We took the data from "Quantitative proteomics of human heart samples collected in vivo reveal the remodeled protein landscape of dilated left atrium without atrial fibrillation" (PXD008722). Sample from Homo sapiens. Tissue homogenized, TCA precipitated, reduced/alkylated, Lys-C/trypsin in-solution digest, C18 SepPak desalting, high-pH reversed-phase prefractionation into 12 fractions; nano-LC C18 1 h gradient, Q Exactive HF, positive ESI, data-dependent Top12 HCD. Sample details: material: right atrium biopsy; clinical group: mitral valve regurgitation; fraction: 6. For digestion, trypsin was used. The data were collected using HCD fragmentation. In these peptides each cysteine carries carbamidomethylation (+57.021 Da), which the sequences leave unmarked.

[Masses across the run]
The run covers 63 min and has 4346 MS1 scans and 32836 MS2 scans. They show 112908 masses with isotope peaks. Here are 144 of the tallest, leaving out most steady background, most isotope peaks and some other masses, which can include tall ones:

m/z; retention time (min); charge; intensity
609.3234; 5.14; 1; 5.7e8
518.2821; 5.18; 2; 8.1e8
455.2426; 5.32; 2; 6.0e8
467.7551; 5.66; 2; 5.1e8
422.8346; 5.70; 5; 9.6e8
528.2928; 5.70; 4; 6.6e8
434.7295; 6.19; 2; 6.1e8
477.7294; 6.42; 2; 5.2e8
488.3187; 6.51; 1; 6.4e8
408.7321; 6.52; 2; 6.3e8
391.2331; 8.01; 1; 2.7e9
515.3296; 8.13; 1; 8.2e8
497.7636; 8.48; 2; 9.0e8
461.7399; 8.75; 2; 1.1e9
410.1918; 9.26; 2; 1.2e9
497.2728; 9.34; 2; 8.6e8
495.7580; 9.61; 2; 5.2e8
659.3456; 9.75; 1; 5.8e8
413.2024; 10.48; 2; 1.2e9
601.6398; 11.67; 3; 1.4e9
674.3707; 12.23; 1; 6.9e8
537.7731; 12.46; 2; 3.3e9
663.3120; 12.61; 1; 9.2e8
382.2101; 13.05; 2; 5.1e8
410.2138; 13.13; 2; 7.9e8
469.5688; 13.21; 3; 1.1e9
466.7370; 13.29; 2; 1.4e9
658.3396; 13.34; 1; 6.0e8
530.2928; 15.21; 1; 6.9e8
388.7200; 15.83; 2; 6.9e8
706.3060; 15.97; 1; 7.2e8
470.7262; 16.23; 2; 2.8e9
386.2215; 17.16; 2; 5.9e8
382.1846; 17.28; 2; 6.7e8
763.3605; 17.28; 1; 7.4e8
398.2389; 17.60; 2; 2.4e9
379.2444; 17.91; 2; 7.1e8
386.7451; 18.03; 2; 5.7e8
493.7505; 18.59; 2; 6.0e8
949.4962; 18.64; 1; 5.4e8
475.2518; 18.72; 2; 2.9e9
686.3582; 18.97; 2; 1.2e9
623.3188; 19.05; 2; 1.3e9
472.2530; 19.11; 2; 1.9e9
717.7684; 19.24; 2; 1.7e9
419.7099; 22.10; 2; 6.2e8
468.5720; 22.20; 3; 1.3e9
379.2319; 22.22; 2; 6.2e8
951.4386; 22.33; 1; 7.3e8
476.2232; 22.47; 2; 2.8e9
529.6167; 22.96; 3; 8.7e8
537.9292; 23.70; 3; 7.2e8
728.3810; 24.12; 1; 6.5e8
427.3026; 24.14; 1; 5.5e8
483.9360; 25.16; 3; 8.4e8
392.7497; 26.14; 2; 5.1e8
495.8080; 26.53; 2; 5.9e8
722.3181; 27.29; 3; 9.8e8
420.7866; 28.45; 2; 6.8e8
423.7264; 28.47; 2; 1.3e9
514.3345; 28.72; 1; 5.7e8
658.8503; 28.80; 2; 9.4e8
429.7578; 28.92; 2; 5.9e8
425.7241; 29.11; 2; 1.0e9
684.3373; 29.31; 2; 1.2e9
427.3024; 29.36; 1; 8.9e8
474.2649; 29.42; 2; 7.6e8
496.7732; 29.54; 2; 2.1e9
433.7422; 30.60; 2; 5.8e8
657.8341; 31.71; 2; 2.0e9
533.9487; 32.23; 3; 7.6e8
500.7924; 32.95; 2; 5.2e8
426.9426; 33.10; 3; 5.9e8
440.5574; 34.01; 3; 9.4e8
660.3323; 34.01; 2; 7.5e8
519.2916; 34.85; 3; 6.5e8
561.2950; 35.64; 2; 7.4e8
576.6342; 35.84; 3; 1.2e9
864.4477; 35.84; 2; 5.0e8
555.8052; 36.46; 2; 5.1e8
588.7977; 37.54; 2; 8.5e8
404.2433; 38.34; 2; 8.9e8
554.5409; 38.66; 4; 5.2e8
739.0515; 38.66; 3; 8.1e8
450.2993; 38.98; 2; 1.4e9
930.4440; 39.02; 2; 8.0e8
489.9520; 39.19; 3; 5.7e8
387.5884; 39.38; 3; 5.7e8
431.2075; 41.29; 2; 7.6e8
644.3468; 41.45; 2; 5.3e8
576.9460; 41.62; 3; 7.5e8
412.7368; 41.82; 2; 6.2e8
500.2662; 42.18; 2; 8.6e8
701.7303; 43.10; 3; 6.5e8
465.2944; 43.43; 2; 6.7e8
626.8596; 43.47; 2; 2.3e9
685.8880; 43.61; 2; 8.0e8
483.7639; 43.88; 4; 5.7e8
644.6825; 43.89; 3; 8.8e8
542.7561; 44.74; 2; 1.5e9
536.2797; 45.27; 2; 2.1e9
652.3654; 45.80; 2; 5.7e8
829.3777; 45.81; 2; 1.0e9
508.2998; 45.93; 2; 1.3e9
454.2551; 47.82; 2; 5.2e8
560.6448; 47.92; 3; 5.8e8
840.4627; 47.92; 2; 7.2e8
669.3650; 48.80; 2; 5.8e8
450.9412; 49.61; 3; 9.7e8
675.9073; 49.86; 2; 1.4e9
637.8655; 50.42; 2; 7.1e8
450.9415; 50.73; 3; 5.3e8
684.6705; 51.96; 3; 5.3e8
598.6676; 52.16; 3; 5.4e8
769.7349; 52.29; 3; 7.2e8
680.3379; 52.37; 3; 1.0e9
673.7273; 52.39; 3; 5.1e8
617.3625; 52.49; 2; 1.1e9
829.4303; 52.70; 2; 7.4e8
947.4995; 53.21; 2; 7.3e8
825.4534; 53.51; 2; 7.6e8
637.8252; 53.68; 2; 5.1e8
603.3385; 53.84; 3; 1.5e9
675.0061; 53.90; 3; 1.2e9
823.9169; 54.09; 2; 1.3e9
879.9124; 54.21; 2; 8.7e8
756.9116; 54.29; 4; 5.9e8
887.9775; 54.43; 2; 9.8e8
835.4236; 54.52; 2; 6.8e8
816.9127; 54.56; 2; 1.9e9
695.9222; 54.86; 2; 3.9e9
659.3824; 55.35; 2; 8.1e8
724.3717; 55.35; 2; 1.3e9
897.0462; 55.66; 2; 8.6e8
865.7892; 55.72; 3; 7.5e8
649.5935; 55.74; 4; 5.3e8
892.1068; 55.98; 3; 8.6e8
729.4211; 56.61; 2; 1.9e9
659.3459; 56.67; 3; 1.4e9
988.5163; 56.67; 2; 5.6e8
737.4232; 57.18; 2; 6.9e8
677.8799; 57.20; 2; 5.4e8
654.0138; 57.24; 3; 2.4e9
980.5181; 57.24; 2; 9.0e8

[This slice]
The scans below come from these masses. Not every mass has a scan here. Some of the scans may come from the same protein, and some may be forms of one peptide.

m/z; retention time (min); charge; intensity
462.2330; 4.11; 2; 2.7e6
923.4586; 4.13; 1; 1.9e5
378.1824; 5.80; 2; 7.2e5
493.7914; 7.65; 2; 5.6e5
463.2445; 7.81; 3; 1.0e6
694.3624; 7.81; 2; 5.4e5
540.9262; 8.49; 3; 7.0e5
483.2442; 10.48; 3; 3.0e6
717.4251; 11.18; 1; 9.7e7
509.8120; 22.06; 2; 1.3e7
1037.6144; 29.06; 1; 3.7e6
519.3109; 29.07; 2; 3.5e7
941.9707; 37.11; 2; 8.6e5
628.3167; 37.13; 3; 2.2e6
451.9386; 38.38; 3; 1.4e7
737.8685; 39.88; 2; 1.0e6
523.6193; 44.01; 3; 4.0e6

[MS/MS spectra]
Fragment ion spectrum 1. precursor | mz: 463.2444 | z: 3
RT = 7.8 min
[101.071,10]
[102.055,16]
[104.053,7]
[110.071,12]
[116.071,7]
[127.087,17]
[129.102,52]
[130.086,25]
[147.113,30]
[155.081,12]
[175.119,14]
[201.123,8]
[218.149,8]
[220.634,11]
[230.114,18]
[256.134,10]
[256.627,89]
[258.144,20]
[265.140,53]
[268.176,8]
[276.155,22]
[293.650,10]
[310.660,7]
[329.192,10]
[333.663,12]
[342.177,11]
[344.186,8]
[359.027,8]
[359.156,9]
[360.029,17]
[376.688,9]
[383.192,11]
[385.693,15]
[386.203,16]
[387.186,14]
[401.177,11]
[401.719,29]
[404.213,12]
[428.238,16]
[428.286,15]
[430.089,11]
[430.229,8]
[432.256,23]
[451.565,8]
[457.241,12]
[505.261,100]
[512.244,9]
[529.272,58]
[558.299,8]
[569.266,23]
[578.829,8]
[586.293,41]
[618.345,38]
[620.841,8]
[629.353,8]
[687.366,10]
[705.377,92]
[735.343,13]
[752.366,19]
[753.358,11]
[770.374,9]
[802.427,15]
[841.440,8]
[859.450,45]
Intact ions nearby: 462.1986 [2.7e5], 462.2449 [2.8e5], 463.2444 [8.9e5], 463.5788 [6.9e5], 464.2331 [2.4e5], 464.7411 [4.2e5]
Likeliest peptide: KREN(deam)GPSITQEK, strong, 90%
From: Filamin-A-interacting protein 1 (FILIP1, Q7Z7B0)
Peak labels:
- y1, 147.113
- y2, 276.155
- y3, 404.213
- y4, 505.261
- y5, 618.345
- y6, 705.377
- y7, 802.427
- y7²⁺, 401.719
- y8, 859.450
- y8²⁺, 430.229
- b4, 529.272
- b4²⁺, 265.140
- b5, 586.293
- b5²⁺, 293.650
- b6²⁺, 342.177
- b7, 770.374
- b7²⁺, 385.693
- y1-H2O, 129.102
- y1-NH3, 130.086
- y2-H2O, 258.144
- y3-H2O, 386.203
- y3-NH3, 387.186
- y6-H2O, 687.366
- y6-H2O²⁺, 344.186
- y8-H2O, 841.440
- b2-NH3, 268.176
- b4-NH3, 512.244
- b4-H2O²⁺, 256.134
- b4-NH3²⁺, 256.627
- b5-NH3, 569.266
- b6-NH3²⁺, 333.663
- b7-H2O, 752.366
- b7-NH3, 753.358
- b7-H2O²⁺, 376.688
- a5, 558.299
- precursor-H2O³⁺, 457.241
- int(GP-CO), 127.087
- int(GP), 155.081
- int(SI), 201.123
- int(TQ), 230.114
- int(TQE), 359.156
- int(REN(deam)), 401.177
- imm. Q, 101.071
- imm. E, 102.055

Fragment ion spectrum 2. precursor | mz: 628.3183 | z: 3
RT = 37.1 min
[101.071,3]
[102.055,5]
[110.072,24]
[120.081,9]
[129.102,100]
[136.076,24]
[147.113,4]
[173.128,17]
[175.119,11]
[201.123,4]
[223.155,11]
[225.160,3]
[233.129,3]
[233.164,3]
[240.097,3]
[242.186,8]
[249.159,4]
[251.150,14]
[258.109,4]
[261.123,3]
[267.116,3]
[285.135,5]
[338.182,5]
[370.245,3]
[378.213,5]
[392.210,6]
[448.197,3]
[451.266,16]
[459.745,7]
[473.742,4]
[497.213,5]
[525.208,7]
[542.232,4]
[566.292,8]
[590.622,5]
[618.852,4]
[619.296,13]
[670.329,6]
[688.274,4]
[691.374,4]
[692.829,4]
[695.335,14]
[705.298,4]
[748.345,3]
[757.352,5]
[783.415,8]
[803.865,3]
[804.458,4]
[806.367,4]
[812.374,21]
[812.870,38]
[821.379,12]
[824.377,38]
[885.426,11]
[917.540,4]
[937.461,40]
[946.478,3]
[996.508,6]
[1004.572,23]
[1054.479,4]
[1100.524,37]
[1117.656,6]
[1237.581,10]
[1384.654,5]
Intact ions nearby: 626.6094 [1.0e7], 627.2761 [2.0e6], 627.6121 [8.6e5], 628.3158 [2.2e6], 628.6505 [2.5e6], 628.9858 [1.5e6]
Likeliest peptide: LKQEFHYIEEDLYR, very strong, 99%
From: Golgin subfamily A member 5 (GOLGA5, Q8TBA6)
Peak labels:
- y1, 175.119
- y2, 338.182
- y3, 451.266
- y4, 566.292
- y5, 695.335
- y6, 824.377
- y7, 937.461
- y8, 1100.524
- y9, 1237.581
- y9²⁺, 619.296
- y10, 1384.654
- y10²⁺, 692.829
- y11²⁺, 757.352
- y12²⁺, 821.379
- y13²⁺, 885.426
- y13³⁺, 590.622
- b2, 242.186
- b3, 370.245
- b6, 783.415
- b6²⁺, 392.210
- b7, 946.478
- b7²⁺, 473.742
- y6-H2O, 806.367
- y11-H2O²⁺, 748.345
- y12-H2O²⁺, 812.374
- y12-NH3²⁺, 812.870
- b2-NH3, 225.160
- int(QE-H2O), 240.097
- int(QE), 258.109
- int(FH), 285.135
- int(FHY), 448.197
- int(QEFH), 542.232
- imm. Q, 101.071
- imm. E, 102.055
- imm. H, 110.072
- imm. F, 120.081
- imm. Y, 136.076
Further peaks fit a co-eluting peptide: HLSLLTTLSNR/2 at m/z 627.86, with b2 251.150, y6 691.374, y7 804.458, y8 917.540, y9 1004.572, y10 1117.656

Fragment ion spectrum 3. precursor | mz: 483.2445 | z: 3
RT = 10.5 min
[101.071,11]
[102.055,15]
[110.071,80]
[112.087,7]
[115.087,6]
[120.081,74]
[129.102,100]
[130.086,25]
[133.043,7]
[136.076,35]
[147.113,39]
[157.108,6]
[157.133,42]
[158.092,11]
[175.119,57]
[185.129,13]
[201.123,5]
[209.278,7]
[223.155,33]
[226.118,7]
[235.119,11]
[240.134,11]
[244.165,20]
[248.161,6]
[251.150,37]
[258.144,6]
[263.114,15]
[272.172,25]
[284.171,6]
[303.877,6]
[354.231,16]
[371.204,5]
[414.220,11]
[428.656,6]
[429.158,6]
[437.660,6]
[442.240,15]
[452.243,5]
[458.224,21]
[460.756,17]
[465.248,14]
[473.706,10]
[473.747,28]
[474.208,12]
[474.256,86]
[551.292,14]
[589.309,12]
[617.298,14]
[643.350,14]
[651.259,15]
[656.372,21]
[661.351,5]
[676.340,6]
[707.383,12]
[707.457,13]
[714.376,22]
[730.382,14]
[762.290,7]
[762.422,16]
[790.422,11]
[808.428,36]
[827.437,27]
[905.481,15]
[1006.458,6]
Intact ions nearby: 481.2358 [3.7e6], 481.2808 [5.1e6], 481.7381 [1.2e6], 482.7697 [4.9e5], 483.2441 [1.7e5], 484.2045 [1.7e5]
Likeliest peptide: ALEKNESSFASHK, very strong, 99%
From: Regulator of microtubule dynamics protein 1 (RMDN1, Q96DB5)
Peak labels:
- y1, 147.113
- y2, 284.171
- y3, 371.204
- y4, 442.240
- y5, 589.309
- y6, 676.340
- y9, 1006.458
- b2, 185.129
- y1-H2O, 129.102
- y1-NH3, 130.086
- a2, 157.133
- imm. E, 102.055
- imm. H, 110.071
- imm. F, 120.081

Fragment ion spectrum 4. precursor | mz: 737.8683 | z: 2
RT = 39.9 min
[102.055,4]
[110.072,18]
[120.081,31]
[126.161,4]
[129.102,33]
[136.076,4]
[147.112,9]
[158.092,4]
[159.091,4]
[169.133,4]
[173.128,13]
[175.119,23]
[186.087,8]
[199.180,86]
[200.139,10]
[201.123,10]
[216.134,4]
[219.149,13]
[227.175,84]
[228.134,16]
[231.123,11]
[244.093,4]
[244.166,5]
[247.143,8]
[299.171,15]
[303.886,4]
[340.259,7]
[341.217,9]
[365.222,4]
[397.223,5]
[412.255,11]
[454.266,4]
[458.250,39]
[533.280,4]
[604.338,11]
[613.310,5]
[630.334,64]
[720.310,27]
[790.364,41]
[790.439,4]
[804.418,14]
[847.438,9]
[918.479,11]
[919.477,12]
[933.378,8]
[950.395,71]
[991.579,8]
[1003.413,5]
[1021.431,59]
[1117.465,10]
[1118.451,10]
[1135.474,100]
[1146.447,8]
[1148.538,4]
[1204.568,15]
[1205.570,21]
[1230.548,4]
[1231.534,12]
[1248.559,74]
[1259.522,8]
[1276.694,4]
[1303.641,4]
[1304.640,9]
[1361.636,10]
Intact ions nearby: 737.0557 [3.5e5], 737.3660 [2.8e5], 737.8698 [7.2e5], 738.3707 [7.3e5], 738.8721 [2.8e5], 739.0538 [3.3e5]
Likeliest peptide: ILLNACCPGW(ox)VR, moderate, 65%; or ILLNACCP(ox)GWVR, very weak, 5%
From: Carbonyl reductase [NADPH] 1 (CBR1, P16152), if the peptide is right
Peak labels for the leading candidate:
- y1, 175.119
- y4, 533.280
- y5, 630.334
- y6, 790.364
- y7, 950.395
- y8, 1021.431
- y9, 1135.474
- y10, 1248.559
- y11, 1361.636
- b2, 227.175
- b3, 340.259
- y1-NH3, 158.092
- y3-H2O, 458.250
- y5-NH3, 613.310
- y9-NH3, 1118.451
- y10-NH3, 1231.534
- a2, 199.180
- int(NA), 186.087
- int(LN-CO), 200.139
- int(LN), 228.134
- int(LNA), 299.171
- int(LLN), 341.217
- int(LLNA), 412.255
- imm. W, 159.091

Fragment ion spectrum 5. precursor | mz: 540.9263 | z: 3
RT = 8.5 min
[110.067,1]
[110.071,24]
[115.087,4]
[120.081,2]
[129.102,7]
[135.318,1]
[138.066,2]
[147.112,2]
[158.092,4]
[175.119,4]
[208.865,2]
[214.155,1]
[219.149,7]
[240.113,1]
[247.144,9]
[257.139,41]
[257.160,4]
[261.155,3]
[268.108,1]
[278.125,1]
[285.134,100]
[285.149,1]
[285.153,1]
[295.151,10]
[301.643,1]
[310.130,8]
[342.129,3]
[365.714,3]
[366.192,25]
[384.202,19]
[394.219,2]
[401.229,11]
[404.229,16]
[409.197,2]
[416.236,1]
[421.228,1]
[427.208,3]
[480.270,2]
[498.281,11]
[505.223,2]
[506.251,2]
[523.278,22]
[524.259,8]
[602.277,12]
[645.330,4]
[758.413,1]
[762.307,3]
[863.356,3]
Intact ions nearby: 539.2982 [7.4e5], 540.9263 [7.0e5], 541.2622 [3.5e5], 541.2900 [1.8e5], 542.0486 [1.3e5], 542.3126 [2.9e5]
Likeliest peptide: SRKGSELTCPEDNK, strong, 90%
From: Filamin-A-interacting protein 1 (FILIP1, Q7Z7B0)
Peak labels:
- y1, 147.112
- y2, 261.155
- y4, 505.223
- y5, 602.277
- y5²⁺, 301.643
- y6, 762.307
- y7, 863.356
- b6, 645.330
- b7, 758.413
- y1-H2O, 129.102
- b5-H2O, 498.281
- b8-H2O²⁺, 421.228

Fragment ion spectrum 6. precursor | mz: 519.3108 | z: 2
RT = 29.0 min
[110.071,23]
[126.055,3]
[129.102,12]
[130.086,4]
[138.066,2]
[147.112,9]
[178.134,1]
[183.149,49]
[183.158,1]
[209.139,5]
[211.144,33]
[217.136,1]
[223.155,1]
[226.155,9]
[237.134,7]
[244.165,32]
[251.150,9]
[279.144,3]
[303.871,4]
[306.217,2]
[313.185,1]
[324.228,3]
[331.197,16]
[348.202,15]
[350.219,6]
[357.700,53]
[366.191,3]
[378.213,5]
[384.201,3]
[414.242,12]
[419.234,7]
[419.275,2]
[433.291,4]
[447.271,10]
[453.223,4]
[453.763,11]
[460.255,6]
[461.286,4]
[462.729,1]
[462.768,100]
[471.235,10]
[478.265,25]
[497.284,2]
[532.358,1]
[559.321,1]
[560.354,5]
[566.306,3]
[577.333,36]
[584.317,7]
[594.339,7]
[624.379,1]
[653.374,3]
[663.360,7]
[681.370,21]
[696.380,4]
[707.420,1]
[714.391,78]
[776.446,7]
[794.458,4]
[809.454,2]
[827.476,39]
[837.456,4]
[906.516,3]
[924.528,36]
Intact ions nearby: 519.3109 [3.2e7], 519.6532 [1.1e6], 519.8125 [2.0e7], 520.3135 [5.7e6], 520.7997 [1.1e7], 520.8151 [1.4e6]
Likeliest peptide: IPLHVFSPK, very strong, 99%
From: Isoform 2 of PDZ and LIM domain protein 5 (PDLIM5, Q96HC4-2) (or a close relative)
Peak labels:
- y1, 147.112
- y2, 244.165
- y3, 331.197
- y4, 478.265
- y5, 577.333
- y6, 714.391
- y6²⁺, 357.700
- y7, 827.476
- y7²⁺, 414.242
- y8, 924.528
- y8²⁺, 462.768
- b2, 211.144
- b3, 324.228
- b4, 461.286
- b5, 560.354
- b6, 707.420
- b7, 794.458
- y1-H2O, 129.102
- y1-NH3, 130.086
- y2-H2O, 226.155
- y3-H2O, 313.185
- y4-H2O, 460.255
- y5-H2O, 559.321
- y6-H2O, 696.380
- y8-H2O, 906.516
- y8-H2O²⁺, 453.763
- b3-H2O, 306.217
- b7-H2O, 776.446
- a2, 183.149
- a4, 433.291
- a5, 532.358
- int(HV-CO), 209.139
- int(LH-CO), 223.155
- int(HV), 237.134
- int(LH), 251.150
- int(PLH), 348.202
- int(LHV), 350.219
- int(HVF), 384.201
- int(PLHV), 447.271
- int(HVFS), 471.235
- int(LHVF), 497.284
- int(PLHVF), 594.339
- int(PLHVFS), 681.370
- imm. H, 110.071

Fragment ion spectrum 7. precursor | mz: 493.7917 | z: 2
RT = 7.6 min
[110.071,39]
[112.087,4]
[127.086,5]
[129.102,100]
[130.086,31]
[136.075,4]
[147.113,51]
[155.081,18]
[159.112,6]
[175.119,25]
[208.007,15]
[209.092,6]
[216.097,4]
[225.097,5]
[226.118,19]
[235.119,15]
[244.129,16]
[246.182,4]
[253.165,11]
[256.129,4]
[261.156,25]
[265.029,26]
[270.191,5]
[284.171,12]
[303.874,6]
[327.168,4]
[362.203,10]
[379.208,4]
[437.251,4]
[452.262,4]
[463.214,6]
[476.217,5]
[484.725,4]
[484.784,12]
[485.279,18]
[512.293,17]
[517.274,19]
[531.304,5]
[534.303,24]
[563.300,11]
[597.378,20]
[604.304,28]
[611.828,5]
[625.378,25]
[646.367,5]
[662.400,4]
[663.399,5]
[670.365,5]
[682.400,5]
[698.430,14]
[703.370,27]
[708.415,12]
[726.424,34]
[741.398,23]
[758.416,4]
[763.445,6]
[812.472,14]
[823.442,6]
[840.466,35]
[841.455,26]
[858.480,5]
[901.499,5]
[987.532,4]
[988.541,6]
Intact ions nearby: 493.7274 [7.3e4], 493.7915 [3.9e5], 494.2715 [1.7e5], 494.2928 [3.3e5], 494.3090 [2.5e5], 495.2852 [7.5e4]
Likeliest peptide: LRNQLTNK, very strong, 99%
From: Golgin subfamily A member 5 (GOLGA5, Q8TBA6)
Peak labels:
- y1, 147.113
- y2, 261.156
- y3, 362.203
- y7²⁺, 437.251
- b2, 270.191
- b4, 512.293
- b5, 625.378
- b6, 726.424
- b7, 840.466
- y1-H2O, 129.102
- y1-NH3, 130.086
- y2-NH3, 244.129
- b2-NH3, 253.165
- b6-H2O, 708.415
- b7-NH3, 823.442
- a5, 597.378
- a6, 698.430
- a7, 812.472
- precursor-H2O²⁺, 484.784
- precursor-NH3²⁺, 485.279
- imm. R-NH3, 112.087

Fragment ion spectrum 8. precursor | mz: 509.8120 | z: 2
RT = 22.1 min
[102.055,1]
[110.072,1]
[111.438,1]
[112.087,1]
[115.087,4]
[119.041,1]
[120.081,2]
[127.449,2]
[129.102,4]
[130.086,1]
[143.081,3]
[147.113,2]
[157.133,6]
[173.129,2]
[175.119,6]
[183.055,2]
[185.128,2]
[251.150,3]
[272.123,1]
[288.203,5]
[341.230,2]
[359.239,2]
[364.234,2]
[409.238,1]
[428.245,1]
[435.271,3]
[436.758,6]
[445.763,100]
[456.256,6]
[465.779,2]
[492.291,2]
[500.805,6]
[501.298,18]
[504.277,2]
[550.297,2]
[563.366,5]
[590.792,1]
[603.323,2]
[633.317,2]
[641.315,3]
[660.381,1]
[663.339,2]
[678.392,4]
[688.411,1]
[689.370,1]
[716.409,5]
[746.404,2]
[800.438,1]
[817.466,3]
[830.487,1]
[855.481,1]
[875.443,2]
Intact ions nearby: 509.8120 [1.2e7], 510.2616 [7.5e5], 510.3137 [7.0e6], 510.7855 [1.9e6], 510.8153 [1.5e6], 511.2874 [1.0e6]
Likeliest peptide: ALRDFLRK, very strong, 99%
From: Carbonyl reductase [NADPH] 1 (CBR1, P16152) (or a close relative)
Peak labels:
- y1, 147.113
- y4, 563.366
- y5, 678.392
- b2, 185.128
- b3, 341.230
- b4, 456.256
- b5, 603.323
- b6, 716.409
- b7²⁺, 436.758
- y1-H2O, 129.102
- y1-NH3, 130.086
- y5-H2O, 660.381
- y6-NH3, 817.466
- y6-NH3²⁺, 409.238
- y7-NH3²⁺, 465.779
- b7-NH3, 855.481
- b7-NH3²⁺, 428.245
- a2, 157.133
- a6, 688.411
- precursor-H2O²⁺, 500.805
- precursor-NH3²⁺, 501.298
- imm. R-NH3, 112.087
- imm. F, 120.081
Further peaks fit a co-eluting peptide: AAELETDIR/2 at m/z 509.26, with b2 143.081, y1 175.119, b3 272.123, y2 288.203, y4 504.277, y5 633.317, y6 746.404, y7 875.443

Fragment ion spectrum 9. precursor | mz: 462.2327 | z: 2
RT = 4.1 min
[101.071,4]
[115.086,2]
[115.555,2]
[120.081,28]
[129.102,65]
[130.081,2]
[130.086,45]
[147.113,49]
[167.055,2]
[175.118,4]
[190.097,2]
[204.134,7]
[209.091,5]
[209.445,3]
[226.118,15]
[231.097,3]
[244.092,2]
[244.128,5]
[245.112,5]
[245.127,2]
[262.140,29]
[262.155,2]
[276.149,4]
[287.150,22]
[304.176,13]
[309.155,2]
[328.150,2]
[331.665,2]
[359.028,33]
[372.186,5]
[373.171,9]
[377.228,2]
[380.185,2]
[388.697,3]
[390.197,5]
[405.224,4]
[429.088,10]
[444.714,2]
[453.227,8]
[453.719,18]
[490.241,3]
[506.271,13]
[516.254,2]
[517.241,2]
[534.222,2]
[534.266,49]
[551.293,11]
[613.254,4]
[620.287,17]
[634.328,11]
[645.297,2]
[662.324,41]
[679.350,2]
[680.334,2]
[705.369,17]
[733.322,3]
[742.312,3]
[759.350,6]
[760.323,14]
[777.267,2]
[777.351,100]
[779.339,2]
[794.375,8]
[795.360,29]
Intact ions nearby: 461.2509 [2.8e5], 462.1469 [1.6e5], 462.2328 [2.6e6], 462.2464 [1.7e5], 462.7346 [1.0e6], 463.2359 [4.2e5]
Likeliest peptide: FRTEQDK, very strong, 99%
From: Filamin-A-interacting protein 1 (FILIP1, Q7Z7B0)
Peak labels:
- y1, 147.113
- y2, 262.140
- y3, 390.197
- y5, 620.287
- y6²⁺, 388.697
- b2, 304.176
- b3, 405.224
- b4, 534.266
- b5, 662.324
- b5²⁺, 331.665
- b6, 777.351
- y1-H2O, 129.102
- y1-NH3, 130.086
- y2-H2O, 244.128
- y2-NH3, 245.112
- y3-H2O, 372.186
- y3-NH3, 373.171
- y6-NH3²⁺, 380.185
- b2-NH3, 287.150
- b4-H2O, 516.254
- b4-NH3, 517.241
- b5-NH3, 645.297
- b6-NH3, 760.323
- a3, 377.228
- a4, 506.271
- a5, 634.328
- precursor-H2O²⁺, 453.227
- precursor-NH3²⁺, 453.719
- int(TE), 231.097
- int(QD), 244.092
- imm. Q, 101.071
- imm. F, 120.081

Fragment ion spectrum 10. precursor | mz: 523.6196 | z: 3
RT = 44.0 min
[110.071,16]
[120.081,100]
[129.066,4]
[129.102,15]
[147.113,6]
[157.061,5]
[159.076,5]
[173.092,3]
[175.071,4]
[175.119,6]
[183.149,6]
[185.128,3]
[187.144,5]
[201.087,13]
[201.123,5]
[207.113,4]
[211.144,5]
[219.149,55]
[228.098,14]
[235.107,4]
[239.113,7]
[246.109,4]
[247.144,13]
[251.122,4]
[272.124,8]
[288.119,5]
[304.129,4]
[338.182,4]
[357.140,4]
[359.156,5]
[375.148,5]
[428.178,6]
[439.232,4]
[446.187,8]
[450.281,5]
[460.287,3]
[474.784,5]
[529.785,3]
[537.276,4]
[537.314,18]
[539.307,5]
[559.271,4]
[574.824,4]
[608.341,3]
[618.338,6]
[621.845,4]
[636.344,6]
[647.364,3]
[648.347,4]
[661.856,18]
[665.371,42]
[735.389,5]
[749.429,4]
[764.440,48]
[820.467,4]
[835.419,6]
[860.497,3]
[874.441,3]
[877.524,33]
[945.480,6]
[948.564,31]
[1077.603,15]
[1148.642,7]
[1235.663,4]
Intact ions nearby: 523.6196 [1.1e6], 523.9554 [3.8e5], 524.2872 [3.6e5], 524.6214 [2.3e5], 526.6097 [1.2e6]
Likeliest peptide: VFSSAEALVQSFRK, very strong, 99%
From: Ubiquitin-protein ligase E3A (UBE3A, Q05086)
Peak labels:
- y1, 147.113
- y3, 450.281
- y4, 537.314
- y5, 665.371
- y6, 764.440
- y7, 877.524
- y8, 948.564
- y8²⁺, 474.784
- y9, 1077.603
- y9²⁺, 539.307
- y10, 1148.642
- y10²⁺, 574.824
- y11, 1235.663
- y11²⁺, 618.338
- y12²⁺, 661.856
- y13²⁺, 735.389
- b2, 247.144
- y1-H2O, 129.102
- y5-H2O, 647.364
- y5-NH3, 648.347
- y7-NH3, 860.497
- a2, 219.149
- int(SS-H2O), 157.061
- int(SA), 159.076
- int(AE-CO), 173.092
- int(SS), 175.071
- int(AL), 185.128
- int(AE), 201.087
- int(FS-CO), 207.113
- int(SSA-H2O), 228.098
- int(FS), 235.107
- int(SSA), 246.109
- int(AEA), 272.124
- int(SAE), 288.119
- int(SAEA), 359.156
- int(SSAE), 375.148
- imm. F, 120.081

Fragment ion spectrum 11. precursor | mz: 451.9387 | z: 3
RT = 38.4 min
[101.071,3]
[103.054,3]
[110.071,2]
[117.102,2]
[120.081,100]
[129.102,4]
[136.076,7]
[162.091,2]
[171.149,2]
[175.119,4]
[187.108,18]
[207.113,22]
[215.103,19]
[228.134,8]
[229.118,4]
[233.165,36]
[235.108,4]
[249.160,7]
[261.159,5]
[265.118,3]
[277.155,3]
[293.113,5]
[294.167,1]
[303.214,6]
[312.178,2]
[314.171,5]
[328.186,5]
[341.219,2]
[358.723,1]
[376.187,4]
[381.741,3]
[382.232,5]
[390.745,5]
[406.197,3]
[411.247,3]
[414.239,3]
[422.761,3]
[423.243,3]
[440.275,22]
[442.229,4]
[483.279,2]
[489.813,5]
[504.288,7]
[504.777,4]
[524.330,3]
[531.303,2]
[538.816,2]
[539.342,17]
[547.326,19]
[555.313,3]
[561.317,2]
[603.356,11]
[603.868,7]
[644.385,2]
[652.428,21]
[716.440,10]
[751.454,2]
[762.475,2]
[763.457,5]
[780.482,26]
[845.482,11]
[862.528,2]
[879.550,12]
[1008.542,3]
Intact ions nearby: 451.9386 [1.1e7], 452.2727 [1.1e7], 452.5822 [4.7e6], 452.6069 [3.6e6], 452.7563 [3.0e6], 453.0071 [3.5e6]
Likeliest peptide: FLDVVQLVHRK, very strong, 99%
From: A-kinase anchor protein SPHKAP (SPHKAP, Q2M3C7)
Peak labels:
- y2, 303.214
- y3, 440.275
- y4, 539.342
- y5, 652.428
- y6, 780.482
- y6²⁺, 390.745
- y7, 879.550
- y8²⁺, 489.813
- y9²⁺, 547.326
- y10²⁺, 603.868
- b2, 261.159
- b3, 376.187
- y1-H2O, 129.102
- y3-NH3, 423.243
- y6-NH3, 763.457
- y6-NH3²⁺, 382.232
- y7-NH3, 862.528
- y9-NH3²⁺, 538.816
- a2, 233.165
- int(DV-CO), 187.108
- int(DV), 215.103
- int(VQ), 228.134
- int(LD), 229.118
- int(HR), 294.167
- int(DVV), 314.171
- int(LDV), 328.186
- int(VQL), 341.219
- int(DVVQ), 442.229
- imm. Q, 101.071
- imm. H, 110.071
- imm. F, 120.081
Further peaks fit a co-eluting peptide: SFLYEIVSNKR/3 at m/z 452.58, with y1 175.119, b2 235.108, y4 504.288, y5 603.356, y6 716.440, y7 845.482, y8 1008.542

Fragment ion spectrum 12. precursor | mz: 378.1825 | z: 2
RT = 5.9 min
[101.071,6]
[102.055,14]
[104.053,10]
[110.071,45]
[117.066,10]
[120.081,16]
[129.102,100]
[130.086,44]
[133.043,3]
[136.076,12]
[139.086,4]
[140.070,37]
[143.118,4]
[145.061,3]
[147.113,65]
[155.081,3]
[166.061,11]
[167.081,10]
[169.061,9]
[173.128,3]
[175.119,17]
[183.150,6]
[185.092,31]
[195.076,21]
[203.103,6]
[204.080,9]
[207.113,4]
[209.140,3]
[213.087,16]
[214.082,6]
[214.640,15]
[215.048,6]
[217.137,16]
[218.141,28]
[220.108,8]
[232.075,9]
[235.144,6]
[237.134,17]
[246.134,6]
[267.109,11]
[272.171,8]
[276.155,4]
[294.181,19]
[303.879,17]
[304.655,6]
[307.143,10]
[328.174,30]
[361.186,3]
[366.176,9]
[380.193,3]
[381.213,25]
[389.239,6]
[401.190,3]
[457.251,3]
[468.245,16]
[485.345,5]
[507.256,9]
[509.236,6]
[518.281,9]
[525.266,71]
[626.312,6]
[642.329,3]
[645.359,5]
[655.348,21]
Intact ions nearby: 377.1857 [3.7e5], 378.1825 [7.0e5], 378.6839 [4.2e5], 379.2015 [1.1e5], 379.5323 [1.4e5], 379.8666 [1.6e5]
Likeliest peptide: ETGSSFK, very strong, 99%
From: Inositol polyphosphate 4-phosphatase type II (INPP4B, O15327)
Peak labels:
- y1, 147.113
- y2, 294.181
- y3, 381.213
- y4, 468.245
- y5, 525.266
- y6, 626.312
- y1-H2O, 129.102
- y1-NH3, 130.086
- y5-H2O, 507.256
- y6-H2O²⁺, 304.655
- b2-H2O, 213.087
- a1, 102.055
- a2, 203.103
- imm. F, 120.081

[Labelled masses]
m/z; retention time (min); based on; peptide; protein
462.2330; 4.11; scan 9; FRTEQDK; FILIP1
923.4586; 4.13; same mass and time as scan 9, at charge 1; FRTEQDK; FILIP1
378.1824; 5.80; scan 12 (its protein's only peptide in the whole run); ETGSSFK; INPP4B (rests on one peptide)
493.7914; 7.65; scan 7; LRNQLTNK; GOLGA5
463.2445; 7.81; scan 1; KREN(deam)GPSITQEK; FILIP1
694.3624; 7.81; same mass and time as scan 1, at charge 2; KREN(deam)GPSITQEK; FILIP1
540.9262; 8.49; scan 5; SRKGSELTCPEDNK; FILIP1
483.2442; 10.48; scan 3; ALEKNESSFASHK; RMDN1
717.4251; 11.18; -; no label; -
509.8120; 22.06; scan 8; ALRDFLRK; CBR1 (or a close relative)
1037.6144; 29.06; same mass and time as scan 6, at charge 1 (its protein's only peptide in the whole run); IPLHVFSPK; PDLIM5 (or a close relative) (rests on one peptide)
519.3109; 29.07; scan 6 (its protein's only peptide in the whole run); IPLHVFSPK; PDLIM5 (or a close relative) (rests on one peptide)
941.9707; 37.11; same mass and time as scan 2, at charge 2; LKQEFHYIEEDLYR; GOLGA5
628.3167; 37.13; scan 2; LKQEFHYIEEDLYR; GOLGA5
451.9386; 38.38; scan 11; FLDVVQLVHRK; SPHKAP
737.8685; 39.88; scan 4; ILLNACCPGW(ox)VR (uncertain); CBR1, if the peptide is right
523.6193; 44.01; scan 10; VFSSAEALVQSFRK; UBE3A

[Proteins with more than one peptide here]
- Scans 1, 5 and 9: 3 peptides of Filamin-A-interacting protein 1 (FILIP1, Q7Z7B0). These scans cover residues 615-628, 667-673 and 875-886 of its 1213 residues.
- Scans 2 and 7: 2 peptides of Golgin subfamily A member 5 (GOLGA5, Q8TBA6). These scans cover residues 538-551 and 570-577 of its 731 residues.